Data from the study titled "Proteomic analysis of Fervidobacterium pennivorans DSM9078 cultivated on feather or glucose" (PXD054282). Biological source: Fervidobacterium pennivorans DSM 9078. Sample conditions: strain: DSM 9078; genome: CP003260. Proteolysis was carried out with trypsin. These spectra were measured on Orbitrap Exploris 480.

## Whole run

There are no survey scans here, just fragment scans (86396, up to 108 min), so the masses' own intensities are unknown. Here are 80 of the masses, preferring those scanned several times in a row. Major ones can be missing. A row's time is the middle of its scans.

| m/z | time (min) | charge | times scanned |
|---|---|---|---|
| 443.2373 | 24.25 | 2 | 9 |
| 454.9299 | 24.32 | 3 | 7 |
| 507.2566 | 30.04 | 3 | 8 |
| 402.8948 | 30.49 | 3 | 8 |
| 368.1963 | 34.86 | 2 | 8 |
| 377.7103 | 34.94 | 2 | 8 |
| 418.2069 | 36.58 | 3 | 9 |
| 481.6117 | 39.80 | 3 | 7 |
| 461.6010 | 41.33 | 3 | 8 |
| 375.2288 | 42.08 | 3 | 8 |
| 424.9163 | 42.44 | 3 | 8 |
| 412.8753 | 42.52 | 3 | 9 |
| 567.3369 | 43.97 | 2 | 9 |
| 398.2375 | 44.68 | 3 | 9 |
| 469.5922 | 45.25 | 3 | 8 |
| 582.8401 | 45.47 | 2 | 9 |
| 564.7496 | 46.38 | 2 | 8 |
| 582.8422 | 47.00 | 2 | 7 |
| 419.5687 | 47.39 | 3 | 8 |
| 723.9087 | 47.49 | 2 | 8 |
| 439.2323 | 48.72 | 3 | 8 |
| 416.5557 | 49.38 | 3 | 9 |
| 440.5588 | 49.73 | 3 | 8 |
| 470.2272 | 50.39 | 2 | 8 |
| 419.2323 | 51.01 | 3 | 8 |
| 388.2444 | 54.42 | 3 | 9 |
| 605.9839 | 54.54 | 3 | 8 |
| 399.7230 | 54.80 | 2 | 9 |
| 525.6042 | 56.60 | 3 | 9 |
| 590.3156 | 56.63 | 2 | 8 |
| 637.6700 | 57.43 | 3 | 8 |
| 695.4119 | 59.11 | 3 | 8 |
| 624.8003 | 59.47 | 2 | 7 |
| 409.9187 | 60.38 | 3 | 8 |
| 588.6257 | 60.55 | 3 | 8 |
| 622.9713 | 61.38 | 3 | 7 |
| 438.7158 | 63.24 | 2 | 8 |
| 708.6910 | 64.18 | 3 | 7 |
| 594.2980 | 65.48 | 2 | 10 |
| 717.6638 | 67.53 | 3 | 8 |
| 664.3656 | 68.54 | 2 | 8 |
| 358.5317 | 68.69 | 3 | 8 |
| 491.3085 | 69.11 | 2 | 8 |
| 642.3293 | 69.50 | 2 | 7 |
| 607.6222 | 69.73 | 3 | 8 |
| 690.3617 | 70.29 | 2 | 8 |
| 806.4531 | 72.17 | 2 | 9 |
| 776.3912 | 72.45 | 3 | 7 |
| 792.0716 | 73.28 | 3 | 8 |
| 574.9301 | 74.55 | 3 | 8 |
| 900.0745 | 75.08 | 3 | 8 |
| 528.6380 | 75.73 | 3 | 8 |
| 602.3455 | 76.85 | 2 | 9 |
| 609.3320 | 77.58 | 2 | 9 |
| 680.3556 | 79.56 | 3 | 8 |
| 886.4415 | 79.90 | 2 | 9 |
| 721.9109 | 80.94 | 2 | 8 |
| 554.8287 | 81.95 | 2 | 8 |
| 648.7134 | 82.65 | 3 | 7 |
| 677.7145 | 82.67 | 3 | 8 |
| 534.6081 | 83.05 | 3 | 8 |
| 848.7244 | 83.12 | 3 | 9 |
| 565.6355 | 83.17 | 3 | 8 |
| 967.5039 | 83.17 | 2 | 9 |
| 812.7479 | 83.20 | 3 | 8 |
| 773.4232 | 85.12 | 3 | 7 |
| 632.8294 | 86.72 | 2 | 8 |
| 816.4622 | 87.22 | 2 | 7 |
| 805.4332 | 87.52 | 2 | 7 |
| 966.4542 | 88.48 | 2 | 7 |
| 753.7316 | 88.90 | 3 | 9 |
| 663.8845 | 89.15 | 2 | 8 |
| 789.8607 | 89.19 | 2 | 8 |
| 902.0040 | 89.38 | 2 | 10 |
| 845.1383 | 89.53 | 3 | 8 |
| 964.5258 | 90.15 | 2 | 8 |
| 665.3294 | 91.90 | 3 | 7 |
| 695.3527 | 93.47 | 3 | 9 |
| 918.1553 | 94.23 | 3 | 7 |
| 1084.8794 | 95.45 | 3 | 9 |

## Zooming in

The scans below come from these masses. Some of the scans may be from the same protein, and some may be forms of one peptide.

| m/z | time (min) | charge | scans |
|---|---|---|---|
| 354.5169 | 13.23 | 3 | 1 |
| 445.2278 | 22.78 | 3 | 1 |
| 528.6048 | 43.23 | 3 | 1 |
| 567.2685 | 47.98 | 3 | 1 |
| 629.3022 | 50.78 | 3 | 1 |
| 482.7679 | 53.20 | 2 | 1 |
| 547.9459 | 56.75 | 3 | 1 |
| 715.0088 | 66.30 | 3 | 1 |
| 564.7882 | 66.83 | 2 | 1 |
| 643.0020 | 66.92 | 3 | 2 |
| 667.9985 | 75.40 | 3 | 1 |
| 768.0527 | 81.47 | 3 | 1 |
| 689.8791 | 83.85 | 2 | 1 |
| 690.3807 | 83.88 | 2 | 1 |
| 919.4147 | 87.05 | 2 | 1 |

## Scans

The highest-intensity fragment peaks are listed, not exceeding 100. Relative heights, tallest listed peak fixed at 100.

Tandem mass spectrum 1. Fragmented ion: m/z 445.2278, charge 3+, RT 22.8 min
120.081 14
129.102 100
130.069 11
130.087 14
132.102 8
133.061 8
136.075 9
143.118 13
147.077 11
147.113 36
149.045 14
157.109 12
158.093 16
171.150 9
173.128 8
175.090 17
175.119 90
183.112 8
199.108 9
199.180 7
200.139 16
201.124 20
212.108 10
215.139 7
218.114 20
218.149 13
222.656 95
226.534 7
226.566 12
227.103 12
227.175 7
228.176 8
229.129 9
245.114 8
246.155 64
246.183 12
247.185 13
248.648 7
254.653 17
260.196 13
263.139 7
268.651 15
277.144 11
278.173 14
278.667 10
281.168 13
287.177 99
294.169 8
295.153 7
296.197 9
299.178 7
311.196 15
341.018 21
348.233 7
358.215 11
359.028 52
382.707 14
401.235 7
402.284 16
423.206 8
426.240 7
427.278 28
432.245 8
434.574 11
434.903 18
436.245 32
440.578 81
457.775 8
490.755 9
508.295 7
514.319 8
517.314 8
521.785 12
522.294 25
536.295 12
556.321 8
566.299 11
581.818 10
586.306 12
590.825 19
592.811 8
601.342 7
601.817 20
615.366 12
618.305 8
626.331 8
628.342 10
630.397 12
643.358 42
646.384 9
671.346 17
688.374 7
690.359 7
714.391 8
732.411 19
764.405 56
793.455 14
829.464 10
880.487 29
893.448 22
Best hit: MAGGHSYLDKVR
P(correct): 90%
Source protein: Family 4 glycosyl hydrolase, alpha-galactosidase/6-phospho-beta-glucosidase (Ferpe_1714, H9UE27)
Peaks accounted for:
Imm-Y 136.075
y1-H2O 157.109
y1-NH3 158.093
a2 175.090
y1 175.119
y3 402.284
y4 517.314
y10++ 566.299
y11-H2O++ 592.811
y11++ 601.817
y5 630.397
y6 793.455
y7 880.487

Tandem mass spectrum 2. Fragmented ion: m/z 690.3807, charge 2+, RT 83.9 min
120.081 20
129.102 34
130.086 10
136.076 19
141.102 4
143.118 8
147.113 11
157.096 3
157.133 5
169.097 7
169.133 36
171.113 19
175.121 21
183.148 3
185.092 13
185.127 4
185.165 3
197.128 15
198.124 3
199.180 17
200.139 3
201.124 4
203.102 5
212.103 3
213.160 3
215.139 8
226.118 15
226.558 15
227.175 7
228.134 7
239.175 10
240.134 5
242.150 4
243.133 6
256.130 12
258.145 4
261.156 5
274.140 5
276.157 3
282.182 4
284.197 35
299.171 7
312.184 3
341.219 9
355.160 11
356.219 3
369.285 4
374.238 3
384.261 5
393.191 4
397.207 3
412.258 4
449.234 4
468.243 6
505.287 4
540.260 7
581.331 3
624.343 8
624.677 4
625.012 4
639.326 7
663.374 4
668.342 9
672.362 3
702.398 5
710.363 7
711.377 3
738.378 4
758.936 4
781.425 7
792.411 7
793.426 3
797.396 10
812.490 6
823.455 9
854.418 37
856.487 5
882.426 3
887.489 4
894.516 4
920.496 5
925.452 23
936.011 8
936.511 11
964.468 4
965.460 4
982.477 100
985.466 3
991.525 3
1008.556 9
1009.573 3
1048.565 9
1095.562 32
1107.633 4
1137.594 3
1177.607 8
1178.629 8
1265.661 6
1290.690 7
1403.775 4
Best hit: IGIIGAGSAVFSMR picked at isotope +1
P(correct): 99%
Source protein: Family 4 glycosyl hydrolase, alpha-galactosidase/6-phospho-beta-glucosidase (Ferpe_1714, H9UE27)
Peaks accounted for:
Imm-F 120.081
a2 143.118
b2 171.113
y1 175.121
internal-SAV-H2O 240.134
internal-IGA 242.150
internal-SAV 258.145
b3 284.197
internal-IGAG 299.171
internal-GIIG 341.219
y3 393.191
y4 540.260
y5 639.326
y6 710.363
y7 797.396
y8 854.418
y9 925.452
y10-H2O 964.468
y10 982.477
y11 1095.562
y13 1265.661

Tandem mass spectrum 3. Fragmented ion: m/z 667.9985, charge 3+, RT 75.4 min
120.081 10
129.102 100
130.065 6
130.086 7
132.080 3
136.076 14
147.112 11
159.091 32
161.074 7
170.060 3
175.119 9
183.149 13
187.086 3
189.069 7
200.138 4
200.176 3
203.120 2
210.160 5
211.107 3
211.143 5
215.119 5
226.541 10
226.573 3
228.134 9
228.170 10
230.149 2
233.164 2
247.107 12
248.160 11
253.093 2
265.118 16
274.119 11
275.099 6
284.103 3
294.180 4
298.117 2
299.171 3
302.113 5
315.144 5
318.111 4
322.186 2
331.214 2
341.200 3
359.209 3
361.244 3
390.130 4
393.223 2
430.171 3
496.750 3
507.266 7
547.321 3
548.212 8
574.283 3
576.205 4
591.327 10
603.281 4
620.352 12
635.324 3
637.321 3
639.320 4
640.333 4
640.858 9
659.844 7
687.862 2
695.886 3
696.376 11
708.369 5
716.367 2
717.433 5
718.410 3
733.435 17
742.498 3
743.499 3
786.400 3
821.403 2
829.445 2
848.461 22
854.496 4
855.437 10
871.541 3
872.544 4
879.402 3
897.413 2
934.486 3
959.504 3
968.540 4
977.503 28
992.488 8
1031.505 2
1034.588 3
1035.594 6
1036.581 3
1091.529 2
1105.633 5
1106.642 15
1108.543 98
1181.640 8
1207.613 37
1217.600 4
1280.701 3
Best hit: EYDWQVGGVNHGIWLTK
P(correct): 99%
Source protein: Family 4 glycosyl hydrolase, alpha-galactosidase/6-phospho-beta-glucosidase (Ferpe_1714, H9UE27)
Peaks accounted for:
y1-H2O 129.102
y1-NH3 130.086
Imm-Y 136.076
y1 147.112
Imm-W 159.091
y2-H2O 230.149
y2 248.160
a2 265.118
b2-H2O 275.099
y3 361.244
b3-H2O 390.130
internal-DWQ 430.171
y4 547.321
b4-H2O 576.205
y11++ 591.327
y12++ 640.858
y13-H2O++ 695.886
y13-NH3++ 696.376
y6 717.433
y7 854.496
y15++ 855.437
y8 968.540
y11 1181.640
y12 1280.701

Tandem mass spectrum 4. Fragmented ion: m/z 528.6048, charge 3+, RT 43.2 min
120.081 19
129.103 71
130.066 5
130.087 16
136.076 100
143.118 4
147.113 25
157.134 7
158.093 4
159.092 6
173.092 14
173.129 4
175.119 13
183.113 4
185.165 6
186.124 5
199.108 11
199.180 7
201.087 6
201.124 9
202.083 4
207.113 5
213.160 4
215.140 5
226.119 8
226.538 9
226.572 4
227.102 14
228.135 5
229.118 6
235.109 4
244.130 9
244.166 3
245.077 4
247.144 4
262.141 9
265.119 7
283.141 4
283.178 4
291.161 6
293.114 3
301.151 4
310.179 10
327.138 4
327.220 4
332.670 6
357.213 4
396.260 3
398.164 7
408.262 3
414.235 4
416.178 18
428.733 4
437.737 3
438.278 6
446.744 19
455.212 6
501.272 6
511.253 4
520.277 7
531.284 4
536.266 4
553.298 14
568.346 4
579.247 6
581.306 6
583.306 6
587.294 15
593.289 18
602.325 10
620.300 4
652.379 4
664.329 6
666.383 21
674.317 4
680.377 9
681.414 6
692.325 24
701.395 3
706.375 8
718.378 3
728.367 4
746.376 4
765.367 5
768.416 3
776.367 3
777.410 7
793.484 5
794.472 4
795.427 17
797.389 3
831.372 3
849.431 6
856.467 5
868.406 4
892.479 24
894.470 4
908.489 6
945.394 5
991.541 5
Best hit: DGKDLYPEIDKYK
P(correct): 99%
Source protein: Family 4 glycosyl hydrolase, alpha-galactosidase/6-phospho-beta-glucosidase (Ferpe_1714, H9UE27)
Peaks accounted for:
y1-H2O 129.103
y1-NH3 130.087
Imm-Y 136.076
y1 147.113
b3-H2O 283.141
b3 301.151
y2 310.179
internal-KDL 357.213
b4-H2O 398.164
internal-GKDL 414.235
b4 416.178
y7-H2O++ 437.737
y7++ 446.744
internal-PEID 455.212
b5-H2O 511.253
internal-KDLY 520.277
y4 553.298
internal-PEIDK 583.306
a6 664.329
y5 666.383
b6-H2O 674.317
b6 692.325
y11++ 706.375
internal-PEIDKY 746.376
y6-H2O 777.410
y6 795.427
y7 892.479

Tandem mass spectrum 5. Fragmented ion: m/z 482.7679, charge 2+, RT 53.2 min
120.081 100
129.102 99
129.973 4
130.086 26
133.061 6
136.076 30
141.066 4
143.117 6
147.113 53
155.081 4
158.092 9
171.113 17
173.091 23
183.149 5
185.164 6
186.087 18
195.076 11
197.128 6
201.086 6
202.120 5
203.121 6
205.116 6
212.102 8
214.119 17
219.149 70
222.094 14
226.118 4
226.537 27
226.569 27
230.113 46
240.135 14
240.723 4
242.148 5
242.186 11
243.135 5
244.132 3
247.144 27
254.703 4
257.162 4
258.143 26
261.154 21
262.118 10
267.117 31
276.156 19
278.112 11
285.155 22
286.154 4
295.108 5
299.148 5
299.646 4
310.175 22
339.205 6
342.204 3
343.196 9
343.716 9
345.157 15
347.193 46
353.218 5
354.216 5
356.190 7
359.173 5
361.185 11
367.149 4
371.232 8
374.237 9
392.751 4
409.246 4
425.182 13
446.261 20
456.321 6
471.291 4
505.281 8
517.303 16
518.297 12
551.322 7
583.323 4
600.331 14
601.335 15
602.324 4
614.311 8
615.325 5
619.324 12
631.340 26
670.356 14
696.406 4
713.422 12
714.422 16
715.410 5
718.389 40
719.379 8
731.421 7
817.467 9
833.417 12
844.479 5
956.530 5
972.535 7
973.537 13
Best hit: FVVNMINK
P(correct): 99%
Source protein: Family 4 glycosyl hydrolase, alpha-galactosidase/6-phospho-beta-glucosidase (Ferpe_1714, H9UE27)
Peaks accounted for:
Imm-F 120.081
y1-H2O 129.102
y1-NH3 130.086
y1 147.113
a2 219.149
y2-NH3 244.132
b2 247.144
y2 261.154
internal-VNM 345.157
internal-NMI 359.173
y3 374.237
y4 505.281
y5 619.324
y6 718.389
y7 817.467

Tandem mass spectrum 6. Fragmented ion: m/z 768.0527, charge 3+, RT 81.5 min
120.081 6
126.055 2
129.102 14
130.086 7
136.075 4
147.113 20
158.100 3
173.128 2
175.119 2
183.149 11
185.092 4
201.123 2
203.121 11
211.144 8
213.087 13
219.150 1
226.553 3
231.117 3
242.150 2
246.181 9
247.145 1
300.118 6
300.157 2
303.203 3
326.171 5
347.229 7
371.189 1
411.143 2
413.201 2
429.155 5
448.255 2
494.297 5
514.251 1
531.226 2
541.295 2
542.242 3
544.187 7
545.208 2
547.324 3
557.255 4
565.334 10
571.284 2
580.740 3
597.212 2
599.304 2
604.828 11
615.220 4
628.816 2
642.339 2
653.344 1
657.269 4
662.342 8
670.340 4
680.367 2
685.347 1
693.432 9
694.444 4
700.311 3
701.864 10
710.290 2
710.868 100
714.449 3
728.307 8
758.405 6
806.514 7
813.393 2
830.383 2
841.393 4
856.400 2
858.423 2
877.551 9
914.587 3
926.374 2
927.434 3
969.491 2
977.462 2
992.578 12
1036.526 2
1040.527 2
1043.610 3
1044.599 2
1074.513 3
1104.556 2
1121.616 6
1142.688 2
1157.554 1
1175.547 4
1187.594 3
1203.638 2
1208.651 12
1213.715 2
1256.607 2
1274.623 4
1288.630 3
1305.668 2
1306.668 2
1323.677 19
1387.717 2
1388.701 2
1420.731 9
Best hit: MVGFC[Carbamidomethyl]HGHYAVESLANLIGVK
P(correct): 99%
Source protein: Family 4 glycosyl hydrolase, alpha-galactosidase/6-phospho-beta-glucosidase (Ferpe_1714, H9UE27)
Peaks accounted for:
Imm-F 120.081
y1-H2O 129.102
y1-NH3 130.086
Imm-Y 136.075
y1 147.113
a2 203.121
b2 231.117
y2 246.181
y3 303.203
b10++ 580.740
y7 714.449
b15++ 830.383
b8 926.374
y19++ 1036.526
y10 1043.610
y11 1142.688
y12 1213.715

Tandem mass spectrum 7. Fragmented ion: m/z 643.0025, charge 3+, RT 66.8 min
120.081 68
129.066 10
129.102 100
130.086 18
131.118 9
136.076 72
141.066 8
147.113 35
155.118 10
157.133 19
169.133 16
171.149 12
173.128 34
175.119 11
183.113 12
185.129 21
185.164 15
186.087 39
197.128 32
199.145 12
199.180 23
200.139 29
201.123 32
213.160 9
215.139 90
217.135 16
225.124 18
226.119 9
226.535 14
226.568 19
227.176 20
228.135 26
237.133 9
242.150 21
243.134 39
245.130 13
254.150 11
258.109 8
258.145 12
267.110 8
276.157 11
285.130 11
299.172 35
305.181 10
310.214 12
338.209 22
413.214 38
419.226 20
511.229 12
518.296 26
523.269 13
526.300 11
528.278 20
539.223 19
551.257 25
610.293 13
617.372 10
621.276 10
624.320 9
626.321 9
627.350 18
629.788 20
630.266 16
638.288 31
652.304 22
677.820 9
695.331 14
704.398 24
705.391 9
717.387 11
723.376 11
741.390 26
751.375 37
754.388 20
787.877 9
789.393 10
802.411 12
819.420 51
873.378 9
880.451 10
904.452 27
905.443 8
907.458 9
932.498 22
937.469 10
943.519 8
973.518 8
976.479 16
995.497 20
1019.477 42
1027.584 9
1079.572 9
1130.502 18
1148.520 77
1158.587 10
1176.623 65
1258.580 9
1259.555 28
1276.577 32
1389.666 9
Best hit: LSGEQHVPFIDSVVNGTK
P(correct): 99%
Source protein: Family 4 glycosyl hydrolase, alpha-galactosidase/6-phospho-beta-glucosidase (Ferpe_1714, H9UE27)
Peaks accounted for:
Imm-F 120.081
y1-H2O 129.102
y1-NH3 130.086
y1 147.113
a2 173.128
b2-H2O 183.113
b2 201.123
b3 258.145
y3 305.181
y4 419.226
y5 518.296
b6 652.304
y7 704.398
a7 723.376
b7 751.375
y8 819.420
y17++ 907.458
y9 932.498
b9 995.497
y10 1079.572
y11 1176.623
Likely interfering peptide: ELIANLQEDYNTLHEK/3 at m/z 643.99, with b2 243.134, y2 276.157, y3 413.214, y4 526.300, y5 627.350, y6 741.390, y7 904.452, y8 1019.477, y9 1148.520, y10 1276.577, y11 1389.666

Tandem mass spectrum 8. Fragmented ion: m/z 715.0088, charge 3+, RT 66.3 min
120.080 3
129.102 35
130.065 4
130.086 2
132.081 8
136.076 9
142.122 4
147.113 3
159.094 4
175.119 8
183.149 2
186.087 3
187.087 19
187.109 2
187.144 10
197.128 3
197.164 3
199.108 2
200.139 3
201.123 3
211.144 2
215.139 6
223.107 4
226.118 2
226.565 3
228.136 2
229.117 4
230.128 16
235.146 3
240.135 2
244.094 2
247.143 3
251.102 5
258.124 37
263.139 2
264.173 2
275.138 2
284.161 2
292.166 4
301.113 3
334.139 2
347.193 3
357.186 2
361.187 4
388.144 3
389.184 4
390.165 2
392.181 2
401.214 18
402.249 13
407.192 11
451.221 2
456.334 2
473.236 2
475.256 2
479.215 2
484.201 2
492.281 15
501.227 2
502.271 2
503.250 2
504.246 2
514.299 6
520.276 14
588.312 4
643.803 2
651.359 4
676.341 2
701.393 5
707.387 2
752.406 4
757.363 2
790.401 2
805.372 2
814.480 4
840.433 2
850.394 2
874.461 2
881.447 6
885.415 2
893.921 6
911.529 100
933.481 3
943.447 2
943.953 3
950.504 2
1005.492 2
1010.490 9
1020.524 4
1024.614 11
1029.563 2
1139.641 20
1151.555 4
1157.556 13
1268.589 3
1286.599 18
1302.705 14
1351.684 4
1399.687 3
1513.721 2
Best hit: AWVSGENIEFEETHLPER
P(correct): 99%
Source protein: Family 4 glycosyl hydrolase, alpha-galactosidase/6-phospho-beta-glucosidase (Ferpe_1714, H9UE27)
Peaks accounted for:
Imm-F 120.080
Imm-W 159.094
y1 175.119
a2 230.128
b2 258.124
internal-GEN 301.113
internal-SGEN 388.144
y3 401.214
internal-NIEF 504.246
y4 514.299
y10++ 643.803
y5 651.359
y6 752.406
y12++ 757.363
y14++ 850.394
y7 881.447
y15++ 893.921
y16++ 943.447
y16++ isotope 943.953
y8 1010.490
y9 1157.556
y10-H2O 1268.589
y10 1286.599
y11 1399.687
y12 1513.721

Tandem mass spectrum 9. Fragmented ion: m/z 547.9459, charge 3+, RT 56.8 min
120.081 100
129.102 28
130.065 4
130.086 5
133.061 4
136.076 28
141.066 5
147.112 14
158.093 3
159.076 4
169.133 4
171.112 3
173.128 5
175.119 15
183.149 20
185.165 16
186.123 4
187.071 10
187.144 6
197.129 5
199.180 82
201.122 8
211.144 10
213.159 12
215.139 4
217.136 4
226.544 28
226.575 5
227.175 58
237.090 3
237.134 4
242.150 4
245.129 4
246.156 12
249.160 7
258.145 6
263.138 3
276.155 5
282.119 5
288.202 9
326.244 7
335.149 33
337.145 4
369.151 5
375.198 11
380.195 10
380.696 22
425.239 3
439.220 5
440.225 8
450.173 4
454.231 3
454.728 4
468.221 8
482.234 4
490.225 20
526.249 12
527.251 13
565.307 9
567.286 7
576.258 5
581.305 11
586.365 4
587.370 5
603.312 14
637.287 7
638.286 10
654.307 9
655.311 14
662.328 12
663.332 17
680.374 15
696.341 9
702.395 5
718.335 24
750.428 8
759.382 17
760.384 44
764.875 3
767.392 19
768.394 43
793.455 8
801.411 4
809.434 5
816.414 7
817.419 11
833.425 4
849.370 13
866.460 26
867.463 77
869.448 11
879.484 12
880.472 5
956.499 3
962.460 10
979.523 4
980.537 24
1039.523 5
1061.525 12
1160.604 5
Best hit: LSGSHVVLMDIDEAR
P(correct): 99%
Source protein: Family 4 glycosyl hydrolase, alpha-galactosidase/6-phospho-beta-glucosidase (Ferpe_1714, H9UE27)
Peaks accounted for:
y1-NH3 158.093
a2 173.128
y1 175.119
b2 201.122
y2 246.156
b3 258.145
y3 375.198
b5 482.234
y4 490.225
b6 581.305
y5 603.312
b7 680.374
y6 718.335
y14++ 764.875
b8 793.455
y7 849.370
y8 962.460
b10 1039.523
y9 1061.525
y10 1160.604
Likely interfering peptide: LLVLQSYEK/2 at m/z 546.82, with y1 147.112, b2 227.175, y2 276.155, b3 326.244, y3 439.220, y4 526.249, y5 654.307, y6 767.392, y7 866.460

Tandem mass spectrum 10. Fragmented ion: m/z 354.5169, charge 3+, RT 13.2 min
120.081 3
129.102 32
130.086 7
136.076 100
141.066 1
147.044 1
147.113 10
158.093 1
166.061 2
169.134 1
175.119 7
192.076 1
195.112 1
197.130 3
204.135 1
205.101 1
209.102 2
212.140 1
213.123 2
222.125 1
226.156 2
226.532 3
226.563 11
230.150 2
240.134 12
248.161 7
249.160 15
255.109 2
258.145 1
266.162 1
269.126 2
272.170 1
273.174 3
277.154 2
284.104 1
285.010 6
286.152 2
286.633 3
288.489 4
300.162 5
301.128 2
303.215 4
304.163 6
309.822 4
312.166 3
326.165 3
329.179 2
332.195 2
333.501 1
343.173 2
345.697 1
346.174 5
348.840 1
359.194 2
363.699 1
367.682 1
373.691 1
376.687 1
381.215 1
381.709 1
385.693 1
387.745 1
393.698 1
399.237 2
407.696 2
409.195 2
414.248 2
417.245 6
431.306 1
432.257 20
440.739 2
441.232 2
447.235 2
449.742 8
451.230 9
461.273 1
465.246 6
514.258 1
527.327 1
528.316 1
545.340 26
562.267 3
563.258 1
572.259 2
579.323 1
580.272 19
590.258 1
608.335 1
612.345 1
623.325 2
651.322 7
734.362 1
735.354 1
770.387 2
Best hit: YHRDLETK
P(correct): 99%
Source protein: Family 4 glycosyl hydrolase, alpha-galactosidase/6-phospho-beta-glucosidase (Ferpe_1714, H9UE27)
Peaks accounted for:
y1-H2O 129.102
y1-NH3 130.086
Imm-Y 136.076
y1 147.113
y2-H2O 230.150
y2 248.161
b4++ 286.633
y7+++ 300.162
b2 301.128
b5++ 343.173
parent-NH3+++ 348.840
y3-H2O 359.194
y6++ 381.215
b6++ 407.696
internal-HRD 409.195
y7-H2O++ 440.739
y7-NH3++ 441.232
y7++ 449.742
b4 572.259

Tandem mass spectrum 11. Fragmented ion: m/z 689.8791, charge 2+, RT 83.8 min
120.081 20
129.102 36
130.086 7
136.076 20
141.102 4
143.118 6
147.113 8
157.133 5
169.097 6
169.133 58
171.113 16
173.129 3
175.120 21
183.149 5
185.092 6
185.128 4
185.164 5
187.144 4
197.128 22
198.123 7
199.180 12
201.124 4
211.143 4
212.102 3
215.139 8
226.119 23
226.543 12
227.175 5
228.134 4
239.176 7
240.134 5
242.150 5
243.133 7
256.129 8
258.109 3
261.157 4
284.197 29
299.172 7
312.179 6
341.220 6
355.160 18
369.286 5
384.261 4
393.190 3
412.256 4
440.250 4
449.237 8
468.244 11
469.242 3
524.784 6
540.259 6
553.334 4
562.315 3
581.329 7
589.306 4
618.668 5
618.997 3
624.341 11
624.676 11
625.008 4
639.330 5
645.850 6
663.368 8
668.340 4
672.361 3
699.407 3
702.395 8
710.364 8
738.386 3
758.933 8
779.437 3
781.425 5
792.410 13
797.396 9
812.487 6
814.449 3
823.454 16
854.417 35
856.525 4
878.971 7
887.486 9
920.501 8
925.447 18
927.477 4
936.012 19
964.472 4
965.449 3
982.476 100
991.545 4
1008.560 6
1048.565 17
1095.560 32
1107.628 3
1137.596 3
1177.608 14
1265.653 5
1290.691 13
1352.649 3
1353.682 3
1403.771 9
Best hit: IGIIGAGSAVFSMR
P(correct): 99%
Source protein: Family 4 glycosyl hydrolase, alpha-galactosidase/6-phospho-beta-glucosidase (Ferpe_1714, H9UE27)
Peaks accounted for:
Imm-F 120.081
a2 143.118
b2 171.113
y1 175.120
internal-IGA 242.150
b3 284.197
internal-IGAG 299.172
internal-GIIG 341.220
y3 393.190
y4 540.259
y5 639.330
y6 710.364
y7 797.396
y8 854.417
y9 925.447
y10-H2O 964.472
y10-NH3 965.449
y10 982.476
y11 1095.560

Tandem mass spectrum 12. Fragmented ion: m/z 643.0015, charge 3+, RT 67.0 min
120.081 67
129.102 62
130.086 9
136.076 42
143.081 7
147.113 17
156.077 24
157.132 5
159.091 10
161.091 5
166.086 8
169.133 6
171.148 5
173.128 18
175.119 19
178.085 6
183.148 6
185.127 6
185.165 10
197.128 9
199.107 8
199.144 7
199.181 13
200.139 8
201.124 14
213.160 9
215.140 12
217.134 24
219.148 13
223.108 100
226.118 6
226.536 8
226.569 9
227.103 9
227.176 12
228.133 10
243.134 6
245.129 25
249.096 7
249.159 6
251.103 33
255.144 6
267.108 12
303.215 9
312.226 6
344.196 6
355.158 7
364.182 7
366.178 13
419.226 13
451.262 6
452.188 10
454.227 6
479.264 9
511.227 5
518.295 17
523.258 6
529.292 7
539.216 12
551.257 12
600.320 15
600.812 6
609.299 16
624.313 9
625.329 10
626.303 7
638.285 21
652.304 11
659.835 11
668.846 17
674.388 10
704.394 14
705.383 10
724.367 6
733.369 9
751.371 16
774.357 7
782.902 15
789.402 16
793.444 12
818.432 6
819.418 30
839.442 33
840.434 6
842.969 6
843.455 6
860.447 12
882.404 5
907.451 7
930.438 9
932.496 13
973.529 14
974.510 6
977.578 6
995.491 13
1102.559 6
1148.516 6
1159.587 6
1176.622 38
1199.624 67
Same precursor as scan 7 and at about the same time. Recurring here: that scan's y1, y4, y5, y7, y8, y9, y11 and y17++.
Best hit: LSGEQHVPFIDSVVNGTK
P(correct): 99%
Source protein: Family 4 glycosyl hydrolase, alpha-galactosidase/6-phospho-beta-glucosidase (Ferpe_1714, H9UE27)
Peaks accounted for:
Imm-F 120.081
y1-H2O 129.102
y1-NH3 130.086
y1 147.113
a2 173.128
b2 201.124
internal-VPF 344.196
y4 419.226
internal-GEQH 452.188
y5 518.295
a6 624.313
b6 652.304
y7 704.394
b7-H2O 733.369
b7 751.371
y8 819.418
y17++ 907.451
y9 932.496
b9 995.491
y11-NH3 1159.587
y11 1176.622

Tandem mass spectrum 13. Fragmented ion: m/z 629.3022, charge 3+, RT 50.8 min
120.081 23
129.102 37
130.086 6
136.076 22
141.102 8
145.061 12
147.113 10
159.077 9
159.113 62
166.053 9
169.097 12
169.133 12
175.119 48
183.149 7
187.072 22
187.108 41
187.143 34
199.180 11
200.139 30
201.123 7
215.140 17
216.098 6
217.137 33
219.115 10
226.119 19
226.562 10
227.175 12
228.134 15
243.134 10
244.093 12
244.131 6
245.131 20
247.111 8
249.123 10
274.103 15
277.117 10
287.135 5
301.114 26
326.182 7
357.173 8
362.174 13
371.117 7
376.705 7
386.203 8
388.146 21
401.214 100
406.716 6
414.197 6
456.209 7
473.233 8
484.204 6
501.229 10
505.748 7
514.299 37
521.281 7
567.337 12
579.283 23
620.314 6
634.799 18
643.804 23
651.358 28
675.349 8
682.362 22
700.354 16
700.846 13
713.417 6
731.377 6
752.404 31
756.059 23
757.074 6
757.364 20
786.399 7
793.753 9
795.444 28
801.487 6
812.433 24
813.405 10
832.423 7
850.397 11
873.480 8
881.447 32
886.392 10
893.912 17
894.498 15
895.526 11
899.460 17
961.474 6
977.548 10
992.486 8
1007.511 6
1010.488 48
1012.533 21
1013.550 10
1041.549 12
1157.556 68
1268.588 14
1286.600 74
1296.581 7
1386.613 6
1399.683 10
Compared with scan 8, the neutral mass is about 257.12 Da lighter. Shared peaks include that scan's y8, y9, y10, y10++, y11, y12++, y14++ and y15++.
Best hit: VSGENIEFEETHLPER
P(correct): 99%
Source protein: Family 4 glycosyl hydrolase, alpha-galactosidase/6-phospho-beta-glucosidase (Ferpe_1714, H9UE27)
Peaks accounted for:
Imm-F 120.081
internal-SG 145.061
internal-GE-CO 159.077
a2 159.113
b2-H2O 169.097
y1 175.119
internal-GE 187.072
b2 187.108
internal-NI-CO 200.139
internal-IE-CO 215.140
internal-EN-CO 216.098
b3-H2O 226.119
internal-NI 228.134
internal-IE 243.134
internal-EN 244.093
b3 244.131
internal-EF-CO 249.123
internal-SGE 274.103
internal-EF 277.117
y2-NH3 287.135
internal-GEN 301.114
y5++ 326.182
y6++ 376.705
internal-SGEN 388.146
y3 401.214
internal-GENI 414.197
y8++ 505.748
y4 514.299
y9++ 579.283
y10-H2O++ 634.799
y10++ 643.804
y5 651.358
y6 752.404
y12++ 757.364
y14++ 850.397
y7 881.447
y15++ 893.912
y8-H2O 992.486
y8 1010.488
y9 1157.556
y10-H2O 1268.588
y10 1286.600
y11 1399.683

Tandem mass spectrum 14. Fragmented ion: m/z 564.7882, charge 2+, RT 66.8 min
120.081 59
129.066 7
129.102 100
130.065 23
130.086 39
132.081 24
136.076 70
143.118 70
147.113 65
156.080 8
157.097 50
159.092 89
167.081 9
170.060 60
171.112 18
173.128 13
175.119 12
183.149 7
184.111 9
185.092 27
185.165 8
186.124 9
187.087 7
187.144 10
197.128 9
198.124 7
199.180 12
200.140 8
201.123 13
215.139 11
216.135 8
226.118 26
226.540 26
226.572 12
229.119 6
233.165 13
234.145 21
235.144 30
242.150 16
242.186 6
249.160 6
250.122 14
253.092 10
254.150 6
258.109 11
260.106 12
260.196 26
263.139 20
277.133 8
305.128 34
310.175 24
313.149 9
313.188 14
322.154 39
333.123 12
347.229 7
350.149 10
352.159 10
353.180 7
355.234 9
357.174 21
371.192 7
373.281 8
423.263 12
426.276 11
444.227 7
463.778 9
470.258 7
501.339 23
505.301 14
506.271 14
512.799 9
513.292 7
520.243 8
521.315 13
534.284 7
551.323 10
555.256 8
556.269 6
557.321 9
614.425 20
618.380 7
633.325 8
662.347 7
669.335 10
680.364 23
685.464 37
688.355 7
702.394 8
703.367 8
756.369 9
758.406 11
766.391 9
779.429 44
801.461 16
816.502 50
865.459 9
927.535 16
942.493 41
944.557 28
Best hit: WYVEQLYK
P(correct): 99%
Source protein: Family 4 glycosyl hydrolase, alpha-galactosidase/6-phospho-beta-glucosidase (Ferpe_1714, H9UE27)
Peaks accounted for:
y1-H2O 129.102
y1-NH3 130.086
Imm-Y 136.076
y1 147.113
Imm-W 159.092
y2 310.175
a2 322.154
b2 350.149
internal-EQL-H2O 353.180
internal-VEQ 357.174
internal-EQL 371.192
y3 423.263
internal-VEQL 470.258
internal-YVEQ 520.243
y4-NH3 534.284
y4 551.323
parent-NH3++ 556.269
y5-H2O 662.347
y5 680.364
y6 779.429
y7 942.493
Likely interfering peptide: SPQMALGAIIK/2 at m/z 564.83, with b2 185.092, y2 260.196, b3 313.149, y3 373.281, y5 501.339, y6 614.425, y7 685.464, b8 756.369, y8 816.502, y9 944.557

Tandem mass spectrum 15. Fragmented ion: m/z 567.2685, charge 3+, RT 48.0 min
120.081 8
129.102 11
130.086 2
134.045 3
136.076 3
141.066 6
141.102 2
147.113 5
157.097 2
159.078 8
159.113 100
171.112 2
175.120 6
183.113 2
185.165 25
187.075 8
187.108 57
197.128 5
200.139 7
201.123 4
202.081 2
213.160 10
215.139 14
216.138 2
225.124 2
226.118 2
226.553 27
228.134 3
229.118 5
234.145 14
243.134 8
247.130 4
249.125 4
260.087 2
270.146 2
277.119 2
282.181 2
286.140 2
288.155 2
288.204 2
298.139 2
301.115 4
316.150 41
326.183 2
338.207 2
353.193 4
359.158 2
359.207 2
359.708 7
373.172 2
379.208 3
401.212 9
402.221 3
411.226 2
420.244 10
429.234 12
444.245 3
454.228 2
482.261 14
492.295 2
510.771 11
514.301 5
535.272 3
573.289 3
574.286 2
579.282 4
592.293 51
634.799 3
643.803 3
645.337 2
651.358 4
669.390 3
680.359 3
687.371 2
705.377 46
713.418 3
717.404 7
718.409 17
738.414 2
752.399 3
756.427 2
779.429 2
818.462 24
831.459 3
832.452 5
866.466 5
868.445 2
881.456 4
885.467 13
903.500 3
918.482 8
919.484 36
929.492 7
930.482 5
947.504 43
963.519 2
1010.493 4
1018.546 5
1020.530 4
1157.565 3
Compared with scan 13, this peptide measures about 186.10 Da lighter. The peaks in common include that scan's y5, y5++, y6, y7, y8, y9, y9++ and y10++.
Best hit: GENIEFEETHLPER
P(correct): 90%
Source protein: Family 4 glycosyl hydrolase, alpha-galactosidase/6-phospho-beta-glucosidase (Ferpe_1714, H9UE27)
Peaks accounted for:
Imm-F 120.081
a2 159.078
y1 175.120
b2 187.075
b3 301.115
y5++ 326.183
y3 401.212
y4 514.301
y9++ 579.282
y10-H2O++ 634.799
y10++ 643.803
y5 651.358
y6 752.399
y7 881.456
y8 1010.493
y9 1157.565

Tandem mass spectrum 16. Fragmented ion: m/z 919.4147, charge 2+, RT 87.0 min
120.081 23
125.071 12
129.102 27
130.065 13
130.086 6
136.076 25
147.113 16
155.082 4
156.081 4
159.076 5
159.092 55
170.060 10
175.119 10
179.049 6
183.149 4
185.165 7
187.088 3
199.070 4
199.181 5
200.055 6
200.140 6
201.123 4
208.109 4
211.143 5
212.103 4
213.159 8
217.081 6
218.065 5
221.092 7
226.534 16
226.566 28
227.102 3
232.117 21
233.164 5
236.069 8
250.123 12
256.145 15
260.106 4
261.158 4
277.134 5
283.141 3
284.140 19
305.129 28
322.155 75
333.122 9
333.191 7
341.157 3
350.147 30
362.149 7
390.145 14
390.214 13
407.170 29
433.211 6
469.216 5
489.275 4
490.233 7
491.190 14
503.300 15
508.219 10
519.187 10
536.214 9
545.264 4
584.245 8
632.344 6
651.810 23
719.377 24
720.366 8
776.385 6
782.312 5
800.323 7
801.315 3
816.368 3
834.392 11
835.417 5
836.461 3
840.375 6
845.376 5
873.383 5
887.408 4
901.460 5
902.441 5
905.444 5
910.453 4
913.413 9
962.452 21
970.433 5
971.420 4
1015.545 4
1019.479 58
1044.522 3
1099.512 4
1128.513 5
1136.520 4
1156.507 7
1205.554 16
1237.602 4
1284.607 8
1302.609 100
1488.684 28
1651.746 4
Best hit: WYGEPWGGADSELGWK
P(correct): 99%
Source protein: Family 4 glycosyl hydrolase, alpha-galactosidase/6-phospho-beta-glucosidase (Ferpe_1714, H9UE27)
Peaks accounted for:
y1-H2O 129.102
y1-NH3 130.086
Imm-Y 136.076
y1 147.113
Imm-W 159.092
internal-SE-H2O 199.070
internal-SE 217.081
internal-YG 221.092
internal-EP 227.102
internal-PW-CO 256.145
internal-PW 284.140
a2 322.155
y2 333.191
b2 350.147
y3 390.214
b3 407.170
internal-PWGGA 469.216
y4 503.300
a4 508.219
b4 536.214
internal-PWGGAD 584.245
y5 632.344
y12++ 651.810
y6 719.377
y7 834.392
y8-H2O 887.408
y8 905.444
y9 962.452
y10 1019.479
y11 1205.554
y12-H2O 1284.607
y12 1302.609
y14 1488.684
y15 1651.746

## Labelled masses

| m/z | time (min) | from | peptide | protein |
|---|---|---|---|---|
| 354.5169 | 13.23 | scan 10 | YHRDLETK | Family 4 glycosyl hydrolase, alpha-galactosidase/6-phospho-beta-glucosidase (H9UE27) |
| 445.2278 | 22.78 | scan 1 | MAGGHSYLDKVR | Family 4 glycosyl hydrolase, alpha-galactosidase/6-phospho-beta-glucosidase (H9UE27) |
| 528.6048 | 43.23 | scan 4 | DGKDLYPEIDKYK | Family 4 glycosyl hydrolase, alpha-galactosidase/6-phospho-beta-glucosidase (H9UE27) |
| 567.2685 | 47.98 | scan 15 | GENIEFEETHLPER | Family 4 glycosyl hydrolase, alpha-galactosidase/6-phospho-beta-glucosidase (H9UE27) |
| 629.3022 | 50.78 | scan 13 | VSGENIEFEETHLPER | Family 4 glycosyl hydrolase, alpha-galactosidase/6-phospho-beta-glucosidase (H9UE27) |
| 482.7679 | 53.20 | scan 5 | FVVNMINK | Family 4 glycosyl hydrolase, alpha-galactosidase/6-phospho-beta-glucosidase (H9UE27) |
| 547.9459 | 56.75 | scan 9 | LSGSHVVLMDIDEAR | Family 4 glycosyl hydrolase, alpha-galactosidase/6-phospho-beta-glucosidase (H9UE27) |
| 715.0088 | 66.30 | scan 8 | AWVSGENIEFEETHLPER | Family 4 glycosyl hydrolase, alpha-galactosidase/6-phospho-beta-glucosidase (H9UE27) |
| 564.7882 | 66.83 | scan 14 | WYVEQLYK | Family 4 glycosyl hydrolase, alpha-galactosidase/6-phospho-beta-glucosidase (H9UE27) |
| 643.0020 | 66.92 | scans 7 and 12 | LSGEQHVPFIDSVVNGTK | Family 4 glycosyl hydrolase, alpha-galactosidase/6-phospho-beta-glucosidase (H9UE27) |
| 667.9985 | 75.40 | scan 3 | EYDWQVGGVNHGIWLTK | Family 4 glycosyl hydrolase, alpha-galactosidase/6-phospho-beta-glucosidase (H9UE27) |
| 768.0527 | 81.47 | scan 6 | MVGFC[Carbamidomethyl]HGHYAVESLANLIGVK | Family 4 glycosyl hydrolase, alpha-galactosidase/6-phospho-beta-glucosidase (H9UE27) |
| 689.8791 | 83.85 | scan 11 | IGIIGAGSAVFSMR | Family 4 glycosyl hydrolase, alpha-galactosidase/6-phospho-beta-glucosidase (H9UE27) |
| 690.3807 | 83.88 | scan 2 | IGIIGAGSAVFSMR picked at isotope +1 | Family 4 glycosyl hydrolase, alpha-galactosidase/6-phospho-beta-glucosidase (H9UE27) |
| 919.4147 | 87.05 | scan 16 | WYGEPWGGADSELGWK | Family 4 glycosyl hydrolase, alpha-galactosidase/6-phospho-beta-glucosidase (H9UE27) |

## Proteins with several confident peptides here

- Scans 1, 2, 3, 4, 5, 6, 7, 8, 9, 10, 11, 12, 13, 14, 15 and 16: 14 peptides of Family 4 glycosyl hydrolase, alpha-galactosidase/6-phospho-beta-glucosidase (Ferpe_1714, H9UE27). These scans cover residues 6-19, 30-44, 86-97, 170-207, 212-224, 266-273, 276-299, 347-364, 367-374 and 390-407 of its 472 residues.